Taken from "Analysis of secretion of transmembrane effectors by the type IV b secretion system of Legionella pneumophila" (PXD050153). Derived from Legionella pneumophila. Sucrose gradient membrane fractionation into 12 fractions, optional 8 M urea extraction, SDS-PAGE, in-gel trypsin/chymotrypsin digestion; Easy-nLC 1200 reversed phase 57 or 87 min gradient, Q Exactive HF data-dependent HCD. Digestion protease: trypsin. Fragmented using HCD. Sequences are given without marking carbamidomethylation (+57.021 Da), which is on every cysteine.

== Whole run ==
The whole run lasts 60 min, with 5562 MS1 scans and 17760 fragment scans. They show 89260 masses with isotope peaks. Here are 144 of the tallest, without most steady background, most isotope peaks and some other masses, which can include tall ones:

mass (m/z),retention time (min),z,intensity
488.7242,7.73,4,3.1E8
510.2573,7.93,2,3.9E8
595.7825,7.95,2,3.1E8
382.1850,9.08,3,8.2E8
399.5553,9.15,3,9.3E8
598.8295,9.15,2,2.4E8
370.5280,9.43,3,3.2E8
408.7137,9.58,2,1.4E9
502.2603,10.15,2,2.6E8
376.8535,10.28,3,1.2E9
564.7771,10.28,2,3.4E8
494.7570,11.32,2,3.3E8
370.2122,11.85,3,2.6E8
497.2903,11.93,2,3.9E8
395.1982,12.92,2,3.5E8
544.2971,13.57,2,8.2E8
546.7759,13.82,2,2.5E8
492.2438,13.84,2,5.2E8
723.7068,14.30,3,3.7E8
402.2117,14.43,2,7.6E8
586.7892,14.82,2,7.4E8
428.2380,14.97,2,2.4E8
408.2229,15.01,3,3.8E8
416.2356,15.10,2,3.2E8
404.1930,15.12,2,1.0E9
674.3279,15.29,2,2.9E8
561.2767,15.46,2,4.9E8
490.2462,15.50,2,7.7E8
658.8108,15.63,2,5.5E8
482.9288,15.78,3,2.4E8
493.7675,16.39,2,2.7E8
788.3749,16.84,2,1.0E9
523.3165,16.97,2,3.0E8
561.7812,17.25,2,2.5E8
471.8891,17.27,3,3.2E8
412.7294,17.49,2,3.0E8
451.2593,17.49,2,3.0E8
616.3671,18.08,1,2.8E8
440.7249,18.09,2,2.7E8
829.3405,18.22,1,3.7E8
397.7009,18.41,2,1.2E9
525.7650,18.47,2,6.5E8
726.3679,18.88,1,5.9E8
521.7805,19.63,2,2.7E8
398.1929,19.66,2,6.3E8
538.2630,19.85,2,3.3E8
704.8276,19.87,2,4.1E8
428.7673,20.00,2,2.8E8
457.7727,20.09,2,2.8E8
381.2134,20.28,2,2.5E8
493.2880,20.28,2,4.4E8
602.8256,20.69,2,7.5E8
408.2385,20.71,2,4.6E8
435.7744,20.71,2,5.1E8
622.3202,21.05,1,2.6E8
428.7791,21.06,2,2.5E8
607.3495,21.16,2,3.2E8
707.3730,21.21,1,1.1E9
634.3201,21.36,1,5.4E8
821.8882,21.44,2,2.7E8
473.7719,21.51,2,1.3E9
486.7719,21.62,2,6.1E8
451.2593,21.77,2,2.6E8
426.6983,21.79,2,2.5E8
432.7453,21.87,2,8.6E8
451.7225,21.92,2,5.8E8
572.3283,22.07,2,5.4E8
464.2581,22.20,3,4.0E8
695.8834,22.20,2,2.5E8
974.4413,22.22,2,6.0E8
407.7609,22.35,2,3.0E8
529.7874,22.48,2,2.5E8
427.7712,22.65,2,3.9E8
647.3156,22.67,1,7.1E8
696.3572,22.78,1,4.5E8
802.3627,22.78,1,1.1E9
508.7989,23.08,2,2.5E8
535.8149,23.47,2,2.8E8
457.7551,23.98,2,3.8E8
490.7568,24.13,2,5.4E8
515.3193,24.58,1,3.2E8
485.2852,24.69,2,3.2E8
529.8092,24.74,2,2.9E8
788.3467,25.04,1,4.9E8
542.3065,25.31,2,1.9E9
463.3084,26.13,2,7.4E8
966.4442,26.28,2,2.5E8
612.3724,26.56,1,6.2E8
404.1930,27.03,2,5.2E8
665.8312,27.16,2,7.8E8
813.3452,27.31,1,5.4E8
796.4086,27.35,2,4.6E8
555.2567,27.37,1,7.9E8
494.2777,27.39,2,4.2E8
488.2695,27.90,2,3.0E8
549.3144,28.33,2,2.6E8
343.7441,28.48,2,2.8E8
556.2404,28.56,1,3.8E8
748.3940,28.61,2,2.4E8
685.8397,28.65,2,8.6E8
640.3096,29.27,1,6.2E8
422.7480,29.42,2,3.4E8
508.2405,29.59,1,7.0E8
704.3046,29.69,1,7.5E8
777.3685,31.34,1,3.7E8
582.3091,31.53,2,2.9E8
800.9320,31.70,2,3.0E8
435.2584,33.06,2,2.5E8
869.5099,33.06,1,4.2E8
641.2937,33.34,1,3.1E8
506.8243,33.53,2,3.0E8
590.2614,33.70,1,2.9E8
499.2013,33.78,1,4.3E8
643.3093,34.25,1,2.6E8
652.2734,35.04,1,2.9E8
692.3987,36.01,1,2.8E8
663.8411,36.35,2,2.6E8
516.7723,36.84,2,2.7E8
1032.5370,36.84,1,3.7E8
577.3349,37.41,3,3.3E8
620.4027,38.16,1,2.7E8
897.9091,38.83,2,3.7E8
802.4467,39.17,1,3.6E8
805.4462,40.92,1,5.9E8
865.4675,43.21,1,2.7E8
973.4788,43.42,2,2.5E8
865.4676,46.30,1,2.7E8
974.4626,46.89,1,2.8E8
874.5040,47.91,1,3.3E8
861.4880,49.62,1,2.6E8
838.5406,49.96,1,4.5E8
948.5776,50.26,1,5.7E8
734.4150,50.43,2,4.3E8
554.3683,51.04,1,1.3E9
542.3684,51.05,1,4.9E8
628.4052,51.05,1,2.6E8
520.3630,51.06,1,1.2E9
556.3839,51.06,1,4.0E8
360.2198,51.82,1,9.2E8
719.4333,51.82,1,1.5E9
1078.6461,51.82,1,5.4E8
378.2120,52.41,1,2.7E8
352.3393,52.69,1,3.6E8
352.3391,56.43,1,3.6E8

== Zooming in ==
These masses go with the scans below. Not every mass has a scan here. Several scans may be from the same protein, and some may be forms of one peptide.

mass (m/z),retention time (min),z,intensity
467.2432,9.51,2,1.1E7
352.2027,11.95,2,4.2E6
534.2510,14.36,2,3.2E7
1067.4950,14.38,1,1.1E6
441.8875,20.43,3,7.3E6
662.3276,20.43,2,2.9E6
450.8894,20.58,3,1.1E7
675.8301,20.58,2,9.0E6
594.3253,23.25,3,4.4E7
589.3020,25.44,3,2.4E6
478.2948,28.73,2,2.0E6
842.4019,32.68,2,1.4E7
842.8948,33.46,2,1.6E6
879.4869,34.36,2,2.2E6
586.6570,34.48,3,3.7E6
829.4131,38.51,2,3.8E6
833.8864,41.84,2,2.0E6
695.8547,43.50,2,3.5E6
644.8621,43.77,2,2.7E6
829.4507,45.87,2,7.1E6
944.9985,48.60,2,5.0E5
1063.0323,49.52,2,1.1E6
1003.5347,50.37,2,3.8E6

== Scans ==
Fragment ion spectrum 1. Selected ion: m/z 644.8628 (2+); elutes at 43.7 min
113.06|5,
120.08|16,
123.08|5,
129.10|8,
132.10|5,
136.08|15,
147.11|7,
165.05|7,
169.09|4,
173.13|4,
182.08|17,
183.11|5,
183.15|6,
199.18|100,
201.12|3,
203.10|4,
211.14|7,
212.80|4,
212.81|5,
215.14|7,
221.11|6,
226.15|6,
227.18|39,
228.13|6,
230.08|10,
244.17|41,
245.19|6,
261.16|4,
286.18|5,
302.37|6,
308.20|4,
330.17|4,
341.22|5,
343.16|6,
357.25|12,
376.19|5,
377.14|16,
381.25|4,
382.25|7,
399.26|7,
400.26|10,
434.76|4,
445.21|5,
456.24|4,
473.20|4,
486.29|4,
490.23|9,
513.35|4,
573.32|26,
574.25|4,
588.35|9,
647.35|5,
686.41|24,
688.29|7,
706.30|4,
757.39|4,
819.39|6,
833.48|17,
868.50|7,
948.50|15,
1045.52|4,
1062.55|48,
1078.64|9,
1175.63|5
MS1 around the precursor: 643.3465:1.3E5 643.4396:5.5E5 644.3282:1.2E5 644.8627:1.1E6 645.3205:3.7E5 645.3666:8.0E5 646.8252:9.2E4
Assigned peaks:
ion	m/z
immonium F	120.08
y1-H2O	129.10
y1	147.11
int(IS-CO)	173.13
int(IS-H2O)	183.11
int(LP-CO)	183.15
a2	199.18
int(IS)	201.12
int(LP)	211.14
y2-H2O	226.15
b2	227.18
int(LN)	228.13
int(ND)	230.08
y2	244.17
int(FI)	261.16
int(ISE)	330.17
b3	341.22
int(LND)	343.16
y3	357.25
int(DFI)	376.19
int(NDF)	377.14
b4	456.24
y4	486.29
int(LNDF)	490.23
y5	573.32
y6	686.41
y7	833.48
y8	948.50
y9-NH3	1045.52
y9	1062.55
y10	1175.63
Candidate peptides: {"LLNDFISELPK": 0.99}

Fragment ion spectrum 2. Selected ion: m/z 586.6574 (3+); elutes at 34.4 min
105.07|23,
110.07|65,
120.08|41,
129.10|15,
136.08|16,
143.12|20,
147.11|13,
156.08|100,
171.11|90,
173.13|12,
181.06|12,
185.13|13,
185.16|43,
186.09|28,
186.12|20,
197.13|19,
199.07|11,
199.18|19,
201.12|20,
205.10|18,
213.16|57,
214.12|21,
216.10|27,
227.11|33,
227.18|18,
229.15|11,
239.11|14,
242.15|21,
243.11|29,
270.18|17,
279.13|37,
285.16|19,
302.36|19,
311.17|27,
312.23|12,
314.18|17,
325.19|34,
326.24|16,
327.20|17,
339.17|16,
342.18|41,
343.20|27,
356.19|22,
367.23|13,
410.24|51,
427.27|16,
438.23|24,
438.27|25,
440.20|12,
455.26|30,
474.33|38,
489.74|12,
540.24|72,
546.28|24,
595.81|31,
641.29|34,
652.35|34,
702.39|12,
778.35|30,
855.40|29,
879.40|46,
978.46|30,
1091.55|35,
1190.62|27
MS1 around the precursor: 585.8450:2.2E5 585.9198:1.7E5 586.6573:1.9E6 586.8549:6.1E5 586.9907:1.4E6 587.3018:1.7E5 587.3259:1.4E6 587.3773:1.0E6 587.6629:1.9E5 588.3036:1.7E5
Assigned peaks:
ion	m/z
immonium H	110.07
a2	143.12
y1	156.08
b2	171.11
int(VT-CO)	173.13
int(VI-CO)	185.16
int(AN)	186.09
int(NV-CO)	186.12
int(VT)	201.12
int(VI)	213.16
int(NV)	214.12
y2	227.11
int(TH)	239.11
b3	242.15
int(GAN)	243.11
int(ANV)	285.16
int(VIV)	312.23
int(IVL)	326.24
int(NVI)	327.20
b4-NH3	339.17
int(GANV)	342.18
b4	356.19
a5	427.27
b5-NH3	438.23
y8^2+	440.20
b5	455.26
y9^2+	489.74
y5	540.24
y10^2+	546.28
y11^2+	595.81
y6	641.29
y12^2+	652.35
y7	778.35
y8	879.40
y9	978.46
y10	1091.55
y11	1190.62
Candidate peptides: {"LGANVIVLVTHTPSEAH": 0.99}

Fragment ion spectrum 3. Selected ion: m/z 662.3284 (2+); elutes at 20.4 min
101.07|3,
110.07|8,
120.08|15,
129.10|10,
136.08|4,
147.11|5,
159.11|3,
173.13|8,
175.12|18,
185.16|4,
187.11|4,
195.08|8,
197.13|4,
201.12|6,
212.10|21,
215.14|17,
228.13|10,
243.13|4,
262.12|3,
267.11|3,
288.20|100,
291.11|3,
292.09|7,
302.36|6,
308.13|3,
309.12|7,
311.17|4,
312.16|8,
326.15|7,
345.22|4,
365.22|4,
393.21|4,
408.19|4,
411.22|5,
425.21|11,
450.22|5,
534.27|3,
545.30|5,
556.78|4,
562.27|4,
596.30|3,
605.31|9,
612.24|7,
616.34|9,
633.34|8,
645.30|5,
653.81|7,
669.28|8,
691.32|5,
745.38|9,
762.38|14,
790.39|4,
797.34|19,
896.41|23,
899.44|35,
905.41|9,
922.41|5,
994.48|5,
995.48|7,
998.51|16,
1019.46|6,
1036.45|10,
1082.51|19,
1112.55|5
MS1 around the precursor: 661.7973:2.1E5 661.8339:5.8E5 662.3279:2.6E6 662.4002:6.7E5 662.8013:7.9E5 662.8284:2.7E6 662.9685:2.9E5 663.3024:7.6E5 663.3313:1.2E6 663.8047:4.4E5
Assigned peaks:
ion	m/z
immonium H	110.07
y1	175.12
b2-NH3	195.08
b2	212.10
int(HE)	267.11
y2	288.20
b3-H2O	308.13
b3-NH3	309.12
int(PNV)	311.17
b3	326.15
b4-NH3	408.19
b4	425.21
y7^2+	450.22
y4	534.27
y9^2+	556.78
b5	562.27
y10-H2O^2+	596.30
y10^2+	605.31
y5	633.34
parent-NH3^2+	653.81
b6	691.32
y6	762.38
b7	790.39
y7	899.44
y8	998.51
b9	1036.45
y9	1112.55
Candidate peptides: {"NPNVHEVMDIR": 0.99}

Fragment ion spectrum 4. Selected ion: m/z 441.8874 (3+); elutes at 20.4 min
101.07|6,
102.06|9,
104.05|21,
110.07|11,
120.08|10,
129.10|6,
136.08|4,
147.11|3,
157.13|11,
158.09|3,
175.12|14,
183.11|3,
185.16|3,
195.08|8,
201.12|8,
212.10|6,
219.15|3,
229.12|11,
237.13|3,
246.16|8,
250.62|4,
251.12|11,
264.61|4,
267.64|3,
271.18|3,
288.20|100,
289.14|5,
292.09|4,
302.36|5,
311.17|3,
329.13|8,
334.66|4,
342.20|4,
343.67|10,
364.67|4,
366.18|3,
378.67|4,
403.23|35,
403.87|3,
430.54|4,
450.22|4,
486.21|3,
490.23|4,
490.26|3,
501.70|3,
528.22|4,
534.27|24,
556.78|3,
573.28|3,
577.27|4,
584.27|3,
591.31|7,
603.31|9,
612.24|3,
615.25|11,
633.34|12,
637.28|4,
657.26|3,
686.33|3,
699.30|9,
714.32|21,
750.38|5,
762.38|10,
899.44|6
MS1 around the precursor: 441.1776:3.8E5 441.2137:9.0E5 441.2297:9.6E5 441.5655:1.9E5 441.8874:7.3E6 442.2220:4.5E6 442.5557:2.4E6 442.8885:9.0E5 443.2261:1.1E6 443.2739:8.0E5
The same neutral mass as scan 3, in a different charge state and at about the same time. Recurring here: scan 3's y1, y2, y4, y5, y6, y7, y7^2+ and y9^2+.
Assigned peaks:
ion	m/z
immonium E	102.06
immonium M	104.05
immonium H	110.07
y1-NH3	158.09
y1	175.12
b2-NH3	195.08
int(EV-CO)	201.12
b2	212.10
int(EV)	229.12
int(VH)	237.13
y4^2+	267.64
y2-NH3	271.18
y2	288.20
int(PNV)	311.17
int(VHE)	366.18
y3	403.23
y10^3+	403.87
y7^2+	450.22
y4	534.27
y9^2+	556.78
int(PNVHE)	577.27
y5	633.34
y6	762.38
y7	899.44
Candidate peptides: {"NPNVHEVMDIR": 0.99}

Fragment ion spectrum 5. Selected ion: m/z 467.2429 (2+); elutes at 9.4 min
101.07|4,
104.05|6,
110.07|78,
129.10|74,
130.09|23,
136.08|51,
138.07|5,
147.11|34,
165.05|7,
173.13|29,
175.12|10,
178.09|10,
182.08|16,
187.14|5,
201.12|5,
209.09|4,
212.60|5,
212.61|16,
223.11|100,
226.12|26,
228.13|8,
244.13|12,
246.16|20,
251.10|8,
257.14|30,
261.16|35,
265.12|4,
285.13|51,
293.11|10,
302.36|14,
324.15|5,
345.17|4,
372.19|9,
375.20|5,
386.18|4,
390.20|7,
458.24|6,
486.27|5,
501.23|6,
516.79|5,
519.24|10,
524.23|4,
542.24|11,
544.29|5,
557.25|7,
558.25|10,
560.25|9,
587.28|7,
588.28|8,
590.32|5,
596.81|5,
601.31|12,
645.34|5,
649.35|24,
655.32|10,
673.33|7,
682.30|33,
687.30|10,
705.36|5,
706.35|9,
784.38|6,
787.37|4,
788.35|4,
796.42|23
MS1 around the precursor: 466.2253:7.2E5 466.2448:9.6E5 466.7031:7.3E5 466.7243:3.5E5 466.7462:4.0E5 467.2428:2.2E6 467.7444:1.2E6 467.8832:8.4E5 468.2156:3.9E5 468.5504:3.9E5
Assigned peaks:
ion	m/z
immonium H	110.07
y1-H2O	129.10
y1-NH3	130.09
y1	147.11
y2-NH3	244.13
a2	257.14
y2	261.16
b2	285.13
b3	386.18
y7-NH3^2+	390.20
parent-H2O^2+	458.24
b5-H2O	542.24
b5	560.25
a6	645.34
y6	649.35
b6-H2O	655.32
b6	673.33
b7	787.37
y7	796.42
Candidate peptides: {"HFTSSLNK": 0.99}

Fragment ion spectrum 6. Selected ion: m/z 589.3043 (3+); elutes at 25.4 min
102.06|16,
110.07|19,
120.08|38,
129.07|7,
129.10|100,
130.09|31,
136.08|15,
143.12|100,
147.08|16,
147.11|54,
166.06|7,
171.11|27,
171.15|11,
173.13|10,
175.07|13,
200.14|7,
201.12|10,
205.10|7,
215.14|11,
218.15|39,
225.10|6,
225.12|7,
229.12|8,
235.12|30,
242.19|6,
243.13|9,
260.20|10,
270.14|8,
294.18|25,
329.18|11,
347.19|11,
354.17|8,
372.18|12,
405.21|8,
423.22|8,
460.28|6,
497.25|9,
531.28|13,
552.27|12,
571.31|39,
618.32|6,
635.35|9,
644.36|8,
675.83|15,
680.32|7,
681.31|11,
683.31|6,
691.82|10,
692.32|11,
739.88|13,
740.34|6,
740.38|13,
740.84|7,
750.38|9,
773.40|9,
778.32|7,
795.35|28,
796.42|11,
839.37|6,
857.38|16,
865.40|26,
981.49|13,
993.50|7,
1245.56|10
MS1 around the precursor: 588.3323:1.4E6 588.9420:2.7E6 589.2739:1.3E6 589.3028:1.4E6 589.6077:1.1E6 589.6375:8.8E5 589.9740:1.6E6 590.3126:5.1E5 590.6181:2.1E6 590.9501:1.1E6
Assigned peaks:
ion	m/z
immonium E	102.06
immonium F	120.08
y1-H2O	129.10
y1-NH3	130.09
a2	147.08
y1	147.11
b2	175.07
y2-H2O	242.19
y2	260.20
b3-H2O	270.14
y8^2+	497.25
b5	531.28
y10^2+	618.32
y5	635.35
b6	644.36
y11^2+	675.83
b12^2+	680.32
y12^2+	739.88
y12^2+ M+1	740.38
y6	750.38
b7	773.40
y13^2+	796.42
y7	865.40
y8	993.50
Candidate peptides: {"SSLKDLEKDDNNFLK": 0.99}

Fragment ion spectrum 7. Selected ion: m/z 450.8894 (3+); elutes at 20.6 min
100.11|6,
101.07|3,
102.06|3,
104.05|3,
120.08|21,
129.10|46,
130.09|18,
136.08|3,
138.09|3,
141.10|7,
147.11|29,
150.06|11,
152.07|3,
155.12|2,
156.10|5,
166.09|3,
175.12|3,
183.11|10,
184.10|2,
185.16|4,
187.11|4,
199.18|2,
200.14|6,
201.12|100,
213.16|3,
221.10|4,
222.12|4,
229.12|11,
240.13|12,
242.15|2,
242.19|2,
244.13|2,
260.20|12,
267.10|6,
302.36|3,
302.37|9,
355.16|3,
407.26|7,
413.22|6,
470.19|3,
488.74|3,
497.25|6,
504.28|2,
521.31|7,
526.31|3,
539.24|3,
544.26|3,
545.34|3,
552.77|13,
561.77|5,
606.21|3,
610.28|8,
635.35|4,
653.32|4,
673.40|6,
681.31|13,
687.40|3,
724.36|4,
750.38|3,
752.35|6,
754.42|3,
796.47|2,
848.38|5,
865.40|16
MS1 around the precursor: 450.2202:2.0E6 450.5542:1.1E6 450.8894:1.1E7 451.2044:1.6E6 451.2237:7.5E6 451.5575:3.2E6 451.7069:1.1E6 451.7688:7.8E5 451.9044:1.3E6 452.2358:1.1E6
Compared with scan 6, this peptide measures about 415.24 Da lighter. Recurring here: scan 6's y1, y2, y5, y6, y7 and y8^2+. Shifted by that mass: scan 6's b6 to 229.12 (b2 here).
Assigned peaks:
ion	m/z
immonium E	102.06
immonium F	120.08
y1-H2O	129.10
y1-NH3	130.09
y1	147.11
a2	201.12
b2	229.12
y2-H2O	242.19
int(KD)	244.13
y2	260.20
y3	407.26
y8-NH3^2+	488.74
y8^2+	497.25
y4-NH3	504.28
y4	521.31
y9-H2O^2+	552.77
y9^2+	561.77
y5	635.35
y6	750.38
y7-NH3	848.38
y7	865.40
Candidate peptides: {"DLEKDDNNFLK": 0.99}

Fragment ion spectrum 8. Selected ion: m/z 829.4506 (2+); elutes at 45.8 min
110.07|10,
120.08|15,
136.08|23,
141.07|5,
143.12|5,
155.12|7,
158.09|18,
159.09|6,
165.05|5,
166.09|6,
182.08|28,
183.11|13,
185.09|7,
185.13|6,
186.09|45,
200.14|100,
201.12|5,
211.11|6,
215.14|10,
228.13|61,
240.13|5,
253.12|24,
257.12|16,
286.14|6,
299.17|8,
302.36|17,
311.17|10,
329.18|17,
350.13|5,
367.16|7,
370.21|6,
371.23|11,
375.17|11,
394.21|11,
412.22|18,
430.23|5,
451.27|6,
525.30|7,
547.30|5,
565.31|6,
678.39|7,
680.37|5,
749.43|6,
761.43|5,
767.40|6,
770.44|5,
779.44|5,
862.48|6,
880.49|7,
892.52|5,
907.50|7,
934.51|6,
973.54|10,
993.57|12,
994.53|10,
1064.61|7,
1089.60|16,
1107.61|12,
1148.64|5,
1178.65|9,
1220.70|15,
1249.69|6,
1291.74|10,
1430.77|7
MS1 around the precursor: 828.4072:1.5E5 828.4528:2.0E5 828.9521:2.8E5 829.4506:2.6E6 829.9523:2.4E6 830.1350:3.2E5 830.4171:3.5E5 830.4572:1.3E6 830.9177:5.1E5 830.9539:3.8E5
Assigned peaks:
ion	m/z
immonium H	110.07
immonium Y	136.08
int(AN-CO)	158.09
y1	182.08
int(SI-H2O)	183.11
int(IA)	185.13
int(AN)	186.09
a2	200.14
int(SI)	201.12
b2-NH3	211.11
int(LT)	215.14
b2	228.13
y2	253.12
int(ANA)	257.12
int(IAN)	299.17
b3-H2O	311.17
b3	329.18
y3-NH3	350.13
y3	367.16
int(IANA)	370.21
b4-H2O	412.22
b4	430.23
int(IHSI)	451.27
b5-H2O	525.30
b7	770.44
b8	907.50
b9	994.53
b10-H2O	1089.60
b10	1107.61
b11	1220.70
b12	1291.74
y13	1430.77
Candidate peptides: {"NLTTINIHSIIANAY": 0.99}

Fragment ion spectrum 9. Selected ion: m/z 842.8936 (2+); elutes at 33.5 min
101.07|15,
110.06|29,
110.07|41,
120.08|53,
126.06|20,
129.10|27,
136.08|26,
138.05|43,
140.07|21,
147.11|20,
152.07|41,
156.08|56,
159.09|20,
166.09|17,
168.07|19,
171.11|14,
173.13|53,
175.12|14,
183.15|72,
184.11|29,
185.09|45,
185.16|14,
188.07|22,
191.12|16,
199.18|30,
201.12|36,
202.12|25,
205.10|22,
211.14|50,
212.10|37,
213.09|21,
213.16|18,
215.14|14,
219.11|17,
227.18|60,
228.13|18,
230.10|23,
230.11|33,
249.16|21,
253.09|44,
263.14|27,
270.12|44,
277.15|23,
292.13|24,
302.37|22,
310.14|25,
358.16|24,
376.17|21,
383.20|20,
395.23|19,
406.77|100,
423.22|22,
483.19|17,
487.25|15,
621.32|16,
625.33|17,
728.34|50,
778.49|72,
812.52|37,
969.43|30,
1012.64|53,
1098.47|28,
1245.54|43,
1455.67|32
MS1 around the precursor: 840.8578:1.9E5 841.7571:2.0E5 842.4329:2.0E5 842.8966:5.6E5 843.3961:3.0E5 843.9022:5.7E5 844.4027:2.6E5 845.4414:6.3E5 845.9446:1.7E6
Assigned peaks:
ion	m/z
a1	101.07
immonium H	110.07
immonium F	120.08
y1	156.08
a2	202.12
b2-H2O	212.10
b2-NH3	213.09
b2	230.11
y2-NH3	253.09
y2	270.12
b3-NH3	310.14
int(DLQ(deam))	358.16
y3	383.20
b4-NH3	423.22
int(PLFE)	487.25
y5	625.33
y12^2+	728.34
y8	969.43
y9	1098.47
y10	1245.54
y12	1455.67
Candidate peptides: {"QTPLFENDDLQ(deam)INH": 0.95}

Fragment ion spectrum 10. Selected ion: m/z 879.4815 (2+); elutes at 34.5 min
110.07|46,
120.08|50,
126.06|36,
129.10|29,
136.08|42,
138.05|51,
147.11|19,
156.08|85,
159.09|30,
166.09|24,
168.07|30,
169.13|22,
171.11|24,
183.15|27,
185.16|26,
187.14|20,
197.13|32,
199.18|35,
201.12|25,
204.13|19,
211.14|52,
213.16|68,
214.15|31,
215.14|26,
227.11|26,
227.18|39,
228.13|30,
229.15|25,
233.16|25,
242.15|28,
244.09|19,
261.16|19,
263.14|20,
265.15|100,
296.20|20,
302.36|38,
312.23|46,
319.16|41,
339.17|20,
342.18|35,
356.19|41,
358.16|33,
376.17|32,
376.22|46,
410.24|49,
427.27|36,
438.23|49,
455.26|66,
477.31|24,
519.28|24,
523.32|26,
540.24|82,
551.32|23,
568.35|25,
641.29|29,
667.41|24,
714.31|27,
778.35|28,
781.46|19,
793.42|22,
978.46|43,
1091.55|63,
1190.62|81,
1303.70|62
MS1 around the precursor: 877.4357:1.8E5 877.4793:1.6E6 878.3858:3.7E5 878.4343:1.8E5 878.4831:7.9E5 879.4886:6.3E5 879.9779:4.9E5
The same neutral mass as scan 2, at another charge and at about the same time. The peaks in common include that scan's y1, y2, y5, y6, y7, y9, y10 and y11.
Assigned peaks:
ion	m/z
immonium H	110.07
y1	156.08
b2	171.11
a3	214.15
y2	227.11
b3	242.15
int(VIV)	312.23
b4-NH3	339.17
int(GANV)	342.18
b4	356.19
a5	427.27
b5-NH3	438.23
b5	455.26
y5	540.24
b6-NH3	551.32
b6	568.35
y6	641.29
b7	667.41
y7	778.35
y9	978.46
y10	1091.55
y11	1190.62
y12	1303.70
Candidate peptides: {"LGANVIVLVTHTPSEAH": 0.99}

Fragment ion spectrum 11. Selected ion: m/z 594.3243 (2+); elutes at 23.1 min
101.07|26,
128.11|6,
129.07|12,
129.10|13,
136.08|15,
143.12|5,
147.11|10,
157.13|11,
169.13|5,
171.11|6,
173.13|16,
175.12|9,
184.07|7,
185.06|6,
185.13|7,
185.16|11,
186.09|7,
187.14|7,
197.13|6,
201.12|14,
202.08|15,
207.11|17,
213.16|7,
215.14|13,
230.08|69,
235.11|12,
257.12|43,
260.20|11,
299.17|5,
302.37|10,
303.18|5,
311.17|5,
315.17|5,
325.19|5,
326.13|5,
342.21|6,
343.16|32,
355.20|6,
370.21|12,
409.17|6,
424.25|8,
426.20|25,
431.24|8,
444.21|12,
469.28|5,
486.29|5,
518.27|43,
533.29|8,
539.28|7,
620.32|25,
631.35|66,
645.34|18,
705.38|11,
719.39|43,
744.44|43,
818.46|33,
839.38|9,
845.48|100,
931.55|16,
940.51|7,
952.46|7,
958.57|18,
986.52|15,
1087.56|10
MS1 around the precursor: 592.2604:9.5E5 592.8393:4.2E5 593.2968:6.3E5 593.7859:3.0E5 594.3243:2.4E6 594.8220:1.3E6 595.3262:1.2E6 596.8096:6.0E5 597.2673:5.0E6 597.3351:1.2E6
Assigned peaks:
ion	m/z
immonium Q	101.07
int(LS-CO)	173.13
y1	175.12
int(IT-CO)	187.14
int(IT-H2O)	197.13
int(LS)	201.12
a2	202.08
int(IT)	215.14
b2	230.08
y2	303.18
a3	315.17
b3-NH3	326.13
b3	343.16
b4-H2O	426.20
y3	431.24
b4	444.21
y4	518.27
b5-H2O	539.28
y5	631.35
y6	744.44
y7	845.48
y8	958.57
Candidate peptides: {"NDITILSQQR": 0.99}
Likely interfering peptide: AGQLVVSTGDLK (2+), giving b2 129.07, y1 147.11, b3 257.12, y2 260.20, b4 370.21, b5 469.28, y5 533.29, y6 620.32, y7 719.39, y8 818.46, y9 931.55

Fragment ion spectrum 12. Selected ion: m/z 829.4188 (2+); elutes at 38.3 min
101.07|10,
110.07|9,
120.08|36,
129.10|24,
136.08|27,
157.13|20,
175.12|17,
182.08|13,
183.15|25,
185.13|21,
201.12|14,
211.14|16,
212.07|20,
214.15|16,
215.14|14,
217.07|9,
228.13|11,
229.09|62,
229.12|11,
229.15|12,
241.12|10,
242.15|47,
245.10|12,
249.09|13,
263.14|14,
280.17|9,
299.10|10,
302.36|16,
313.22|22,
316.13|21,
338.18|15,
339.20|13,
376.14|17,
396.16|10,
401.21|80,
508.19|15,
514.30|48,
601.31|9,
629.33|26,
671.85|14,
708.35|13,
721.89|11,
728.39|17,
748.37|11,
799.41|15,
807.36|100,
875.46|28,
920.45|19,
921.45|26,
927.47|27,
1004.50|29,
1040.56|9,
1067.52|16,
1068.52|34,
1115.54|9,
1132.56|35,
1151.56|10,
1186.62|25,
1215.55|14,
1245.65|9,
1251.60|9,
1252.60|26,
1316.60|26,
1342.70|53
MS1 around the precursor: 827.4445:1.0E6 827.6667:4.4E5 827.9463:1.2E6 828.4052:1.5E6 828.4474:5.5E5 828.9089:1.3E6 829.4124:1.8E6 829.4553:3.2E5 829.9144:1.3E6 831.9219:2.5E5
Assigned peaks:
ion	m/z
immonium Q	101.07
immonium F	120.08
y1	175.12
b2-NH3	212.07
b2	229.09
b3-NH3	299.10
b3	316.13
int(PIQ)	339.20
y3	401.21
y4	514.30
y5	629.33
y11^2+	671.85
y6	728.39
y7	875.46
y8	1004.50
y9-NH3	1115.54
y9	1132.56
y10	1245.65
y11	1342.70
Candidate peptides: {"NNSPIQEFVDIPER": 0.90}

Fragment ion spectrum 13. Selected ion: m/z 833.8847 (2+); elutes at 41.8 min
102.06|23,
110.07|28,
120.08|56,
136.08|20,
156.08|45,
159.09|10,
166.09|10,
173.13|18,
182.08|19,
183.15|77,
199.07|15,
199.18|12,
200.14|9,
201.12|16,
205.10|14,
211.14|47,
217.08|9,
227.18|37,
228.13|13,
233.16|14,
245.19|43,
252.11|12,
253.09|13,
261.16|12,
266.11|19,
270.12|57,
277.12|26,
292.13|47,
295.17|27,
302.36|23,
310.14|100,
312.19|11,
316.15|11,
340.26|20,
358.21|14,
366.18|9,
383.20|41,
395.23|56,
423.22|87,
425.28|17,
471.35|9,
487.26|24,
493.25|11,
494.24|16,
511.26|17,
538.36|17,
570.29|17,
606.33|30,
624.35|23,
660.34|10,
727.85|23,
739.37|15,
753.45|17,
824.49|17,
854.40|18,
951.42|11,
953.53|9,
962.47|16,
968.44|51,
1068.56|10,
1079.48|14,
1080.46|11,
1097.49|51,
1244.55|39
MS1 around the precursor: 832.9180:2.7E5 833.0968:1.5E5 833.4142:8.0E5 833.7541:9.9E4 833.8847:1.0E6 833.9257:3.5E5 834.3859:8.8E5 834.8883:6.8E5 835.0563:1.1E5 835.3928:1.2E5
Relative to scan 9, the neutral mass is about 18.02 Da lighter. Shared peaks include scan 9's y1, y2 and y3.
Assigned peaks:
ion	m/z
immonium E	102.06
immonium H	110.07
immonium F	120.08
y1	156.08
int(PL-CO)	183.15
int(IN-CO)	200.14
int(PL)	211.14
int(IN)	228.13
int(LF-CO)	233.16
y2-H2O	252.11
y2-NH3	253.09
int(LF)	261.16
y2	270.12
int(FE)	277.12
b3-H2O	292.13
b3	310.14
int(TPL)	312.19
int(PLF)	358.21
y3-NH3	366.18
y3	383.20
a4	395.23
b4	423.22
int(PLFE)	487.26
y4-H2O	493.25
y4-NH3	494.24
y4	511.26
b5	570.29
y5	624.35
y12^2+	727.85
y6	739.37
y7	854.40
y8-NH3	951.42
y8	968.44
y9-H2O	1079.48
y9-NH3	1080.46
y9	1097.49
y10	1244.55
Candidate peptides: {"(pyro)-QTPLFENDDLQINH": 0.90}

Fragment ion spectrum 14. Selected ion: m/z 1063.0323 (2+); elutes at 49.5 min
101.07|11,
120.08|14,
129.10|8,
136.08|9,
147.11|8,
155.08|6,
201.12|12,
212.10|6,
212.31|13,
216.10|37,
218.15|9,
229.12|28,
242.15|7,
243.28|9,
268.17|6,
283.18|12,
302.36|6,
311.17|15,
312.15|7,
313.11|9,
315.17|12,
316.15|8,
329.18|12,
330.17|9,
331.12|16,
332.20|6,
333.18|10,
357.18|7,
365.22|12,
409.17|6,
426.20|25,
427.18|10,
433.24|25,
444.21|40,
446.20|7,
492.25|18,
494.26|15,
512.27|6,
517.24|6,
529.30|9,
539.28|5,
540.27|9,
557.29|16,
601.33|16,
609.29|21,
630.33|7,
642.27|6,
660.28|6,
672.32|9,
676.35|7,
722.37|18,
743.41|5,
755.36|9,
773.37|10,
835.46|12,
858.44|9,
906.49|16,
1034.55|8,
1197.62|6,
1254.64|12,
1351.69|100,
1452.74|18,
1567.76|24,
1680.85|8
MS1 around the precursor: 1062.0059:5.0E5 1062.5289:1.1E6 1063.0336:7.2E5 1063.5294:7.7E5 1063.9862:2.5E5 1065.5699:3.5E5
Assigned peaks:
ion	m/z
immonium Q	101.07
immonium F	120.08
y1-H2O	129.10
immonium Y	136.08
y1	147.11
int(PG)	155.08
a2	201.12
int(SQ)	216.10
y2	218.15
b2	229.12
int(QL)	242.15
int(SQL-H2O)	311.17
int(LDT-H2O)	312.15
int(DSQ-H2O)	313.11
b3	316.15
int(SQL)	329.18
int(LDT)	330.17
int(DSQ)	331.12
int(QLD)	357.18
y3	365.22
b4-H2O	426.20
b4-NH3	427.18
b4	444.21
int(PGYQ)	446.20
y4	494.26
int(PGYQA)	517.24
a5	529.30
b5-H2O	539.28
b5-NH3	540.27
b5	557.29
y5	609.29
int(PGYQAL)	630.33
b6	672.32
y12^2+	676.35
y6	722.37
b7-H2O	755.36
b7	773.37
y7	835.46
y8	906.49
y9	1034.55
y10	1197.62
y11	1254.64
y12	1351.69
y13	1452.74
y14	1567.76
y15	1680.85
Candidate peptides: {"LDSQLDTPGYQALLDEFAK with an M+1 precursor": 0.99}

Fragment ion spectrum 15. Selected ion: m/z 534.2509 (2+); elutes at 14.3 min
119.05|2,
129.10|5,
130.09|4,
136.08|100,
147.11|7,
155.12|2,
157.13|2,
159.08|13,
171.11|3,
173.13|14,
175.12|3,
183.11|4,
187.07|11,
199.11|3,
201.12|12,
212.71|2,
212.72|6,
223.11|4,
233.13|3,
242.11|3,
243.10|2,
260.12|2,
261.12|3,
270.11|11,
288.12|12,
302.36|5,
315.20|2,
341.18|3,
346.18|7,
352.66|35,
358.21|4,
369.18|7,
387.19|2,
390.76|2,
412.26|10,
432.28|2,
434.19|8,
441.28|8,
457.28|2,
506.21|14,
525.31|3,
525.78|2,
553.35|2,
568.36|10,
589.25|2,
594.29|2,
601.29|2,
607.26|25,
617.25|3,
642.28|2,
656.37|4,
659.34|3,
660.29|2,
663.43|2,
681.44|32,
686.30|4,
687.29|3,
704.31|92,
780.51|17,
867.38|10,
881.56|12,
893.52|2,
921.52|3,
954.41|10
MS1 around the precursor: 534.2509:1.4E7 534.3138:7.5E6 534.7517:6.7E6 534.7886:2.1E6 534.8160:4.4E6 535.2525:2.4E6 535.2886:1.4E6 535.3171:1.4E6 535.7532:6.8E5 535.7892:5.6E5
Assigned peaks:
ion	m/z
immonium Y	136.08
int(TG)	159.08
int(PT-CO)	171.11
a2	173.13
y1	175.12
b2-H2O	183.11
int(PT)	199.11
b2	201.12
int(YP-CO)	233.13
int(YP)	261.12
b3-H2O	346.18
y6^2+	352.66
y7^2+	434.19
y4	506.21
y5-H2O	589.25
b6-H2O	601.29
y5	607.26
y6-H2O	686.30
y6-NH3	687.29
y6	704.31
y7	867.38
y8	954.41
Candidate peptides: {"LSYPTGNCR": 0.99}

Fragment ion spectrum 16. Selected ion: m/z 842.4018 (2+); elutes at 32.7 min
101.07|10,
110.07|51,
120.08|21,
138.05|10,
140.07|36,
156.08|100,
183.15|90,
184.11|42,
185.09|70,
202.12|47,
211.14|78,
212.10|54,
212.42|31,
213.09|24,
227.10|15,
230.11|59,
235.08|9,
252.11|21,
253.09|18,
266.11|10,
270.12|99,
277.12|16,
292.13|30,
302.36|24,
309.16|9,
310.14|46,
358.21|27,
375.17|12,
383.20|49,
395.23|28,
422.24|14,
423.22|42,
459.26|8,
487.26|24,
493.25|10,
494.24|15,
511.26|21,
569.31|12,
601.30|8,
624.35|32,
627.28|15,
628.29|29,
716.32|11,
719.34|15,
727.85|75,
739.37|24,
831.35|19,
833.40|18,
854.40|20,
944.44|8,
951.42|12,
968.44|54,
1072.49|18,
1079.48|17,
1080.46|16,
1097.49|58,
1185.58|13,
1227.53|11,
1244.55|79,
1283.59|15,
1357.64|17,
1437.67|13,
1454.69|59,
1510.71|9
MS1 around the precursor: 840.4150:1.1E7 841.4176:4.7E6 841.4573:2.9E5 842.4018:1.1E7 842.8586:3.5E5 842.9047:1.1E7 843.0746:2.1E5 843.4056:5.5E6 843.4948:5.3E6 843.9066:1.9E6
Compared with scan 9, this peptide measures about 0.98 Da lighter. Shared peaks include that scan's b2, y1, y2 and y3. Shifted by that mass: that scan's y5 to 624.35, y8 to 968.44, y9 to 1097.49, y10 to 1244.55, y12 to 1454.69.
Assigned peaks:
ion	m/z
a1	101.07
immonium H	110.07
immonium F	120.08
y1	156.08
int(PL-CO)	183.15
a2	202.12
int(PL)	211.14
b2-H2O	212.10
b2-NH3	213.09
b2	230.11
y2-H2O	252.11
y2-NH3	253.09
y2	270.12
int(FE)	277.12
b3-H2O	309.16
b3-NH3	310.14
int(PLF)	358.21
y3	383.20
b4-H2O	422.24
b4-NH3	423.22
int(TPLF)	459.26
int(PLFE)	487.26
y4-H2O	493.25
y4-NH3	494.24
y4	511.26
b5-H2O	569.31
int(PLFEN)	601.30
y5	624.35
int(PLFEND)	716.32
y12-NH3^2+	719.34
y12^2+	727.85
y6	739.37
parent-H2O^2+	833.40
y7	854.40
y8-NH3	951.42
y8	968.44
y9-H2O	1079.48
y9-NH3	1080.46
y9	1097.49
y10-NH3	1227.53
y10	1244.55
b11-H2O	1283.59
y11	1357.64
y12-NH3	1437.67
y12	1454.69
b13-H2O	1510.71
Candidate peptides: {"QTPLFENDDLQINH": 0.99}

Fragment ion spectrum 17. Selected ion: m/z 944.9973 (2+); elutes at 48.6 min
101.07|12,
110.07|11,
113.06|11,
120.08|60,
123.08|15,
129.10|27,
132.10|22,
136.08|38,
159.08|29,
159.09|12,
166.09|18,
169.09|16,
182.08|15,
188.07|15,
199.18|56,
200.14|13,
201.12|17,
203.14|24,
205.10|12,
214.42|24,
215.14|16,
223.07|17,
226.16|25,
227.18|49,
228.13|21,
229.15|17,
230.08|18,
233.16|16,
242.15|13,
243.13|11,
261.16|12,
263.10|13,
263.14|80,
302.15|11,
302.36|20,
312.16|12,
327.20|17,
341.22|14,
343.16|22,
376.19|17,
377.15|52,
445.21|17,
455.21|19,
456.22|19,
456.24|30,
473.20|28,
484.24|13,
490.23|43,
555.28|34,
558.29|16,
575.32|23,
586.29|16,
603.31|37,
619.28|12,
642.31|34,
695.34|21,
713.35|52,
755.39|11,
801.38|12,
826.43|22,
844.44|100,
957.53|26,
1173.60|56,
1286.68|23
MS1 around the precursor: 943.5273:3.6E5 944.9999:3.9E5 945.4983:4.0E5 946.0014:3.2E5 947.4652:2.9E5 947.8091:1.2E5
Compared with scan 1, the neutral mass is about 600.27 Da heavier. Shared peaks include scan 1's b2, b3 and b4. Moved by the same mass: that scan's y2 to 844.44 (y8 here), y3 to 957.53 (y9 here), y5 to 1173.60 (y11 here), y6 to 1286.68 (y12 here).
Assigned peaks:
ion	m/z
immonium F	120.08
y1	132.10
a2	199.18
y2	203.14
b2	227.18
b3	341.22
int(LND)	343.16
int(DFI)	376.19
int(NDF)	377.15
b4	456.24
int(PKEE)	484.24
int(LNDF)	490.23
int(PKEEA)	555.28
a5	575.32
b5-NH3	586.29
b5	603.31
int(PKEEAS)	642.31
y8-H2O	826.43
y8	844.44
y9	957.53
y11	1173.60
y12	1286.68
Candidate peptides: {"LLNDFISELPKEEASAL": 0.99}

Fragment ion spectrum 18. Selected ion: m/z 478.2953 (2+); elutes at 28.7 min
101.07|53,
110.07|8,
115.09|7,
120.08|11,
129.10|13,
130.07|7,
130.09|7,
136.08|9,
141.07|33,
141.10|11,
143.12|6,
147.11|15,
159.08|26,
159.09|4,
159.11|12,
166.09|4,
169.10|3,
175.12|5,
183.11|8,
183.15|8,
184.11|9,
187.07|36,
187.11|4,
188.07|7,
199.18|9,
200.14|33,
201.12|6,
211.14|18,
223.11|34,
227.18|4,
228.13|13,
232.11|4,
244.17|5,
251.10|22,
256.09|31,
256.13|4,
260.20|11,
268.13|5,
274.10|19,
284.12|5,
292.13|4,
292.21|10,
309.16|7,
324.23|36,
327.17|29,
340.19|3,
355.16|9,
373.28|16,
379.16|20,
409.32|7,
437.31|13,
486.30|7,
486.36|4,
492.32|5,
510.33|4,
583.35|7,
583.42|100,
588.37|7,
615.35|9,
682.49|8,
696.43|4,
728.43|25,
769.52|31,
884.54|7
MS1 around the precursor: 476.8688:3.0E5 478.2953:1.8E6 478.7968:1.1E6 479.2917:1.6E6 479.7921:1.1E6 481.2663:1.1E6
Assigned peaks:
ion	m/z
y1-H2O	129.10
y1-NH3	130.09
y1	147.11
a2	159.08
b2	187.07
b3-H2O	256.09
y2	260.20
b3	274.10
y5^2+	292.21
int(PIL)	324.23
b4-H2O	355.16
y3	373.28
int(PILI)	437.31
y4	486.36
y5	583.42
y6	682.49
y7	769.52
y8	884.54
Candidate peptides: {"ADSVPILIK": 0.99}

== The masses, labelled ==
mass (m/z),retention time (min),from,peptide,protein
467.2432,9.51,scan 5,HFTSSLNK,lem21
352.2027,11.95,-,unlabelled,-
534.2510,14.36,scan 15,LSYPTGNCR,plpA
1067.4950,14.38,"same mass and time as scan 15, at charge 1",LSYPTGNCR,plpA
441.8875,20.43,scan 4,NPNVHEVMDIR,plpA
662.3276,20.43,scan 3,NPNVHEVMDIR,plpA
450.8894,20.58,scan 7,DLEKDDNNFLK,plpA
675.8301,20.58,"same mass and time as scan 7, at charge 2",DLEKDDNNFLK,plpA
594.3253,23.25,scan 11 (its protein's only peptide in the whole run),NDITILSQQR,yccA (rests on one peptide)
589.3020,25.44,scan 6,SSLKDLEKDDNNFLK,plpA
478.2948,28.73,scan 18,ADSVPILIK,lem21
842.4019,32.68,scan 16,QTPLFENDDLQINH,plpA
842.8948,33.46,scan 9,QTPLFENDDLQ(deam)INH,plpA
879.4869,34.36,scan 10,LGANVIVLVTHTPSEAH,plpA
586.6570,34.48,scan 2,LGANVIVLVTHTPSEAH,plpA
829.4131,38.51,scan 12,NNSPIQEFVDIPER,lem21
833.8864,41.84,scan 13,(pyro)-QTPLFENDDLQINH,plpA
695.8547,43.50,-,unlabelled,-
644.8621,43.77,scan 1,LLNDFISELPK,Transglycosylase SLT domain-containing protein (A0AAN5T0W6)
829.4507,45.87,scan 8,NLTTINIHSIIANAY,plpA
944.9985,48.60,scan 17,LLNDFISELPKEEASAL,Transglycosylase SLT domain-containing protein (A0AAN5T0W6)
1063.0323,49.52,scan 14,LDSQLDTPGYQALLDEFAK with an M+1 precursor,lem21
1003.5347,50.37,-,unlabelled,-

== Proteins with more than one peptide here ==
- Scans 1 and 17: 2 peptides of Transglycosylase SLT domain-containing protein (JBJ86_09060, A0AAN5T0W6). These scans cover residues 395-411 of its 606 residues.
- Scans 2, 3, 4, 6, 7, 8, 9, 10, 13, 15 and 16: 7 peptides of Putative lipoprotein (plpA, Q8RNQ4). These scans cover residues 38-46, 53-78, 84-100, 109-123 and 142-155 of its 155 residues.
- Scans 5, 12, 14 and 18: 4 peptides of Dot/Icm T4SS effector Lem21 (lem21, A0AAN5PZX5). These scans cover residues 31-49, 419-427, 510-523 and 721-728 of its 744 residues.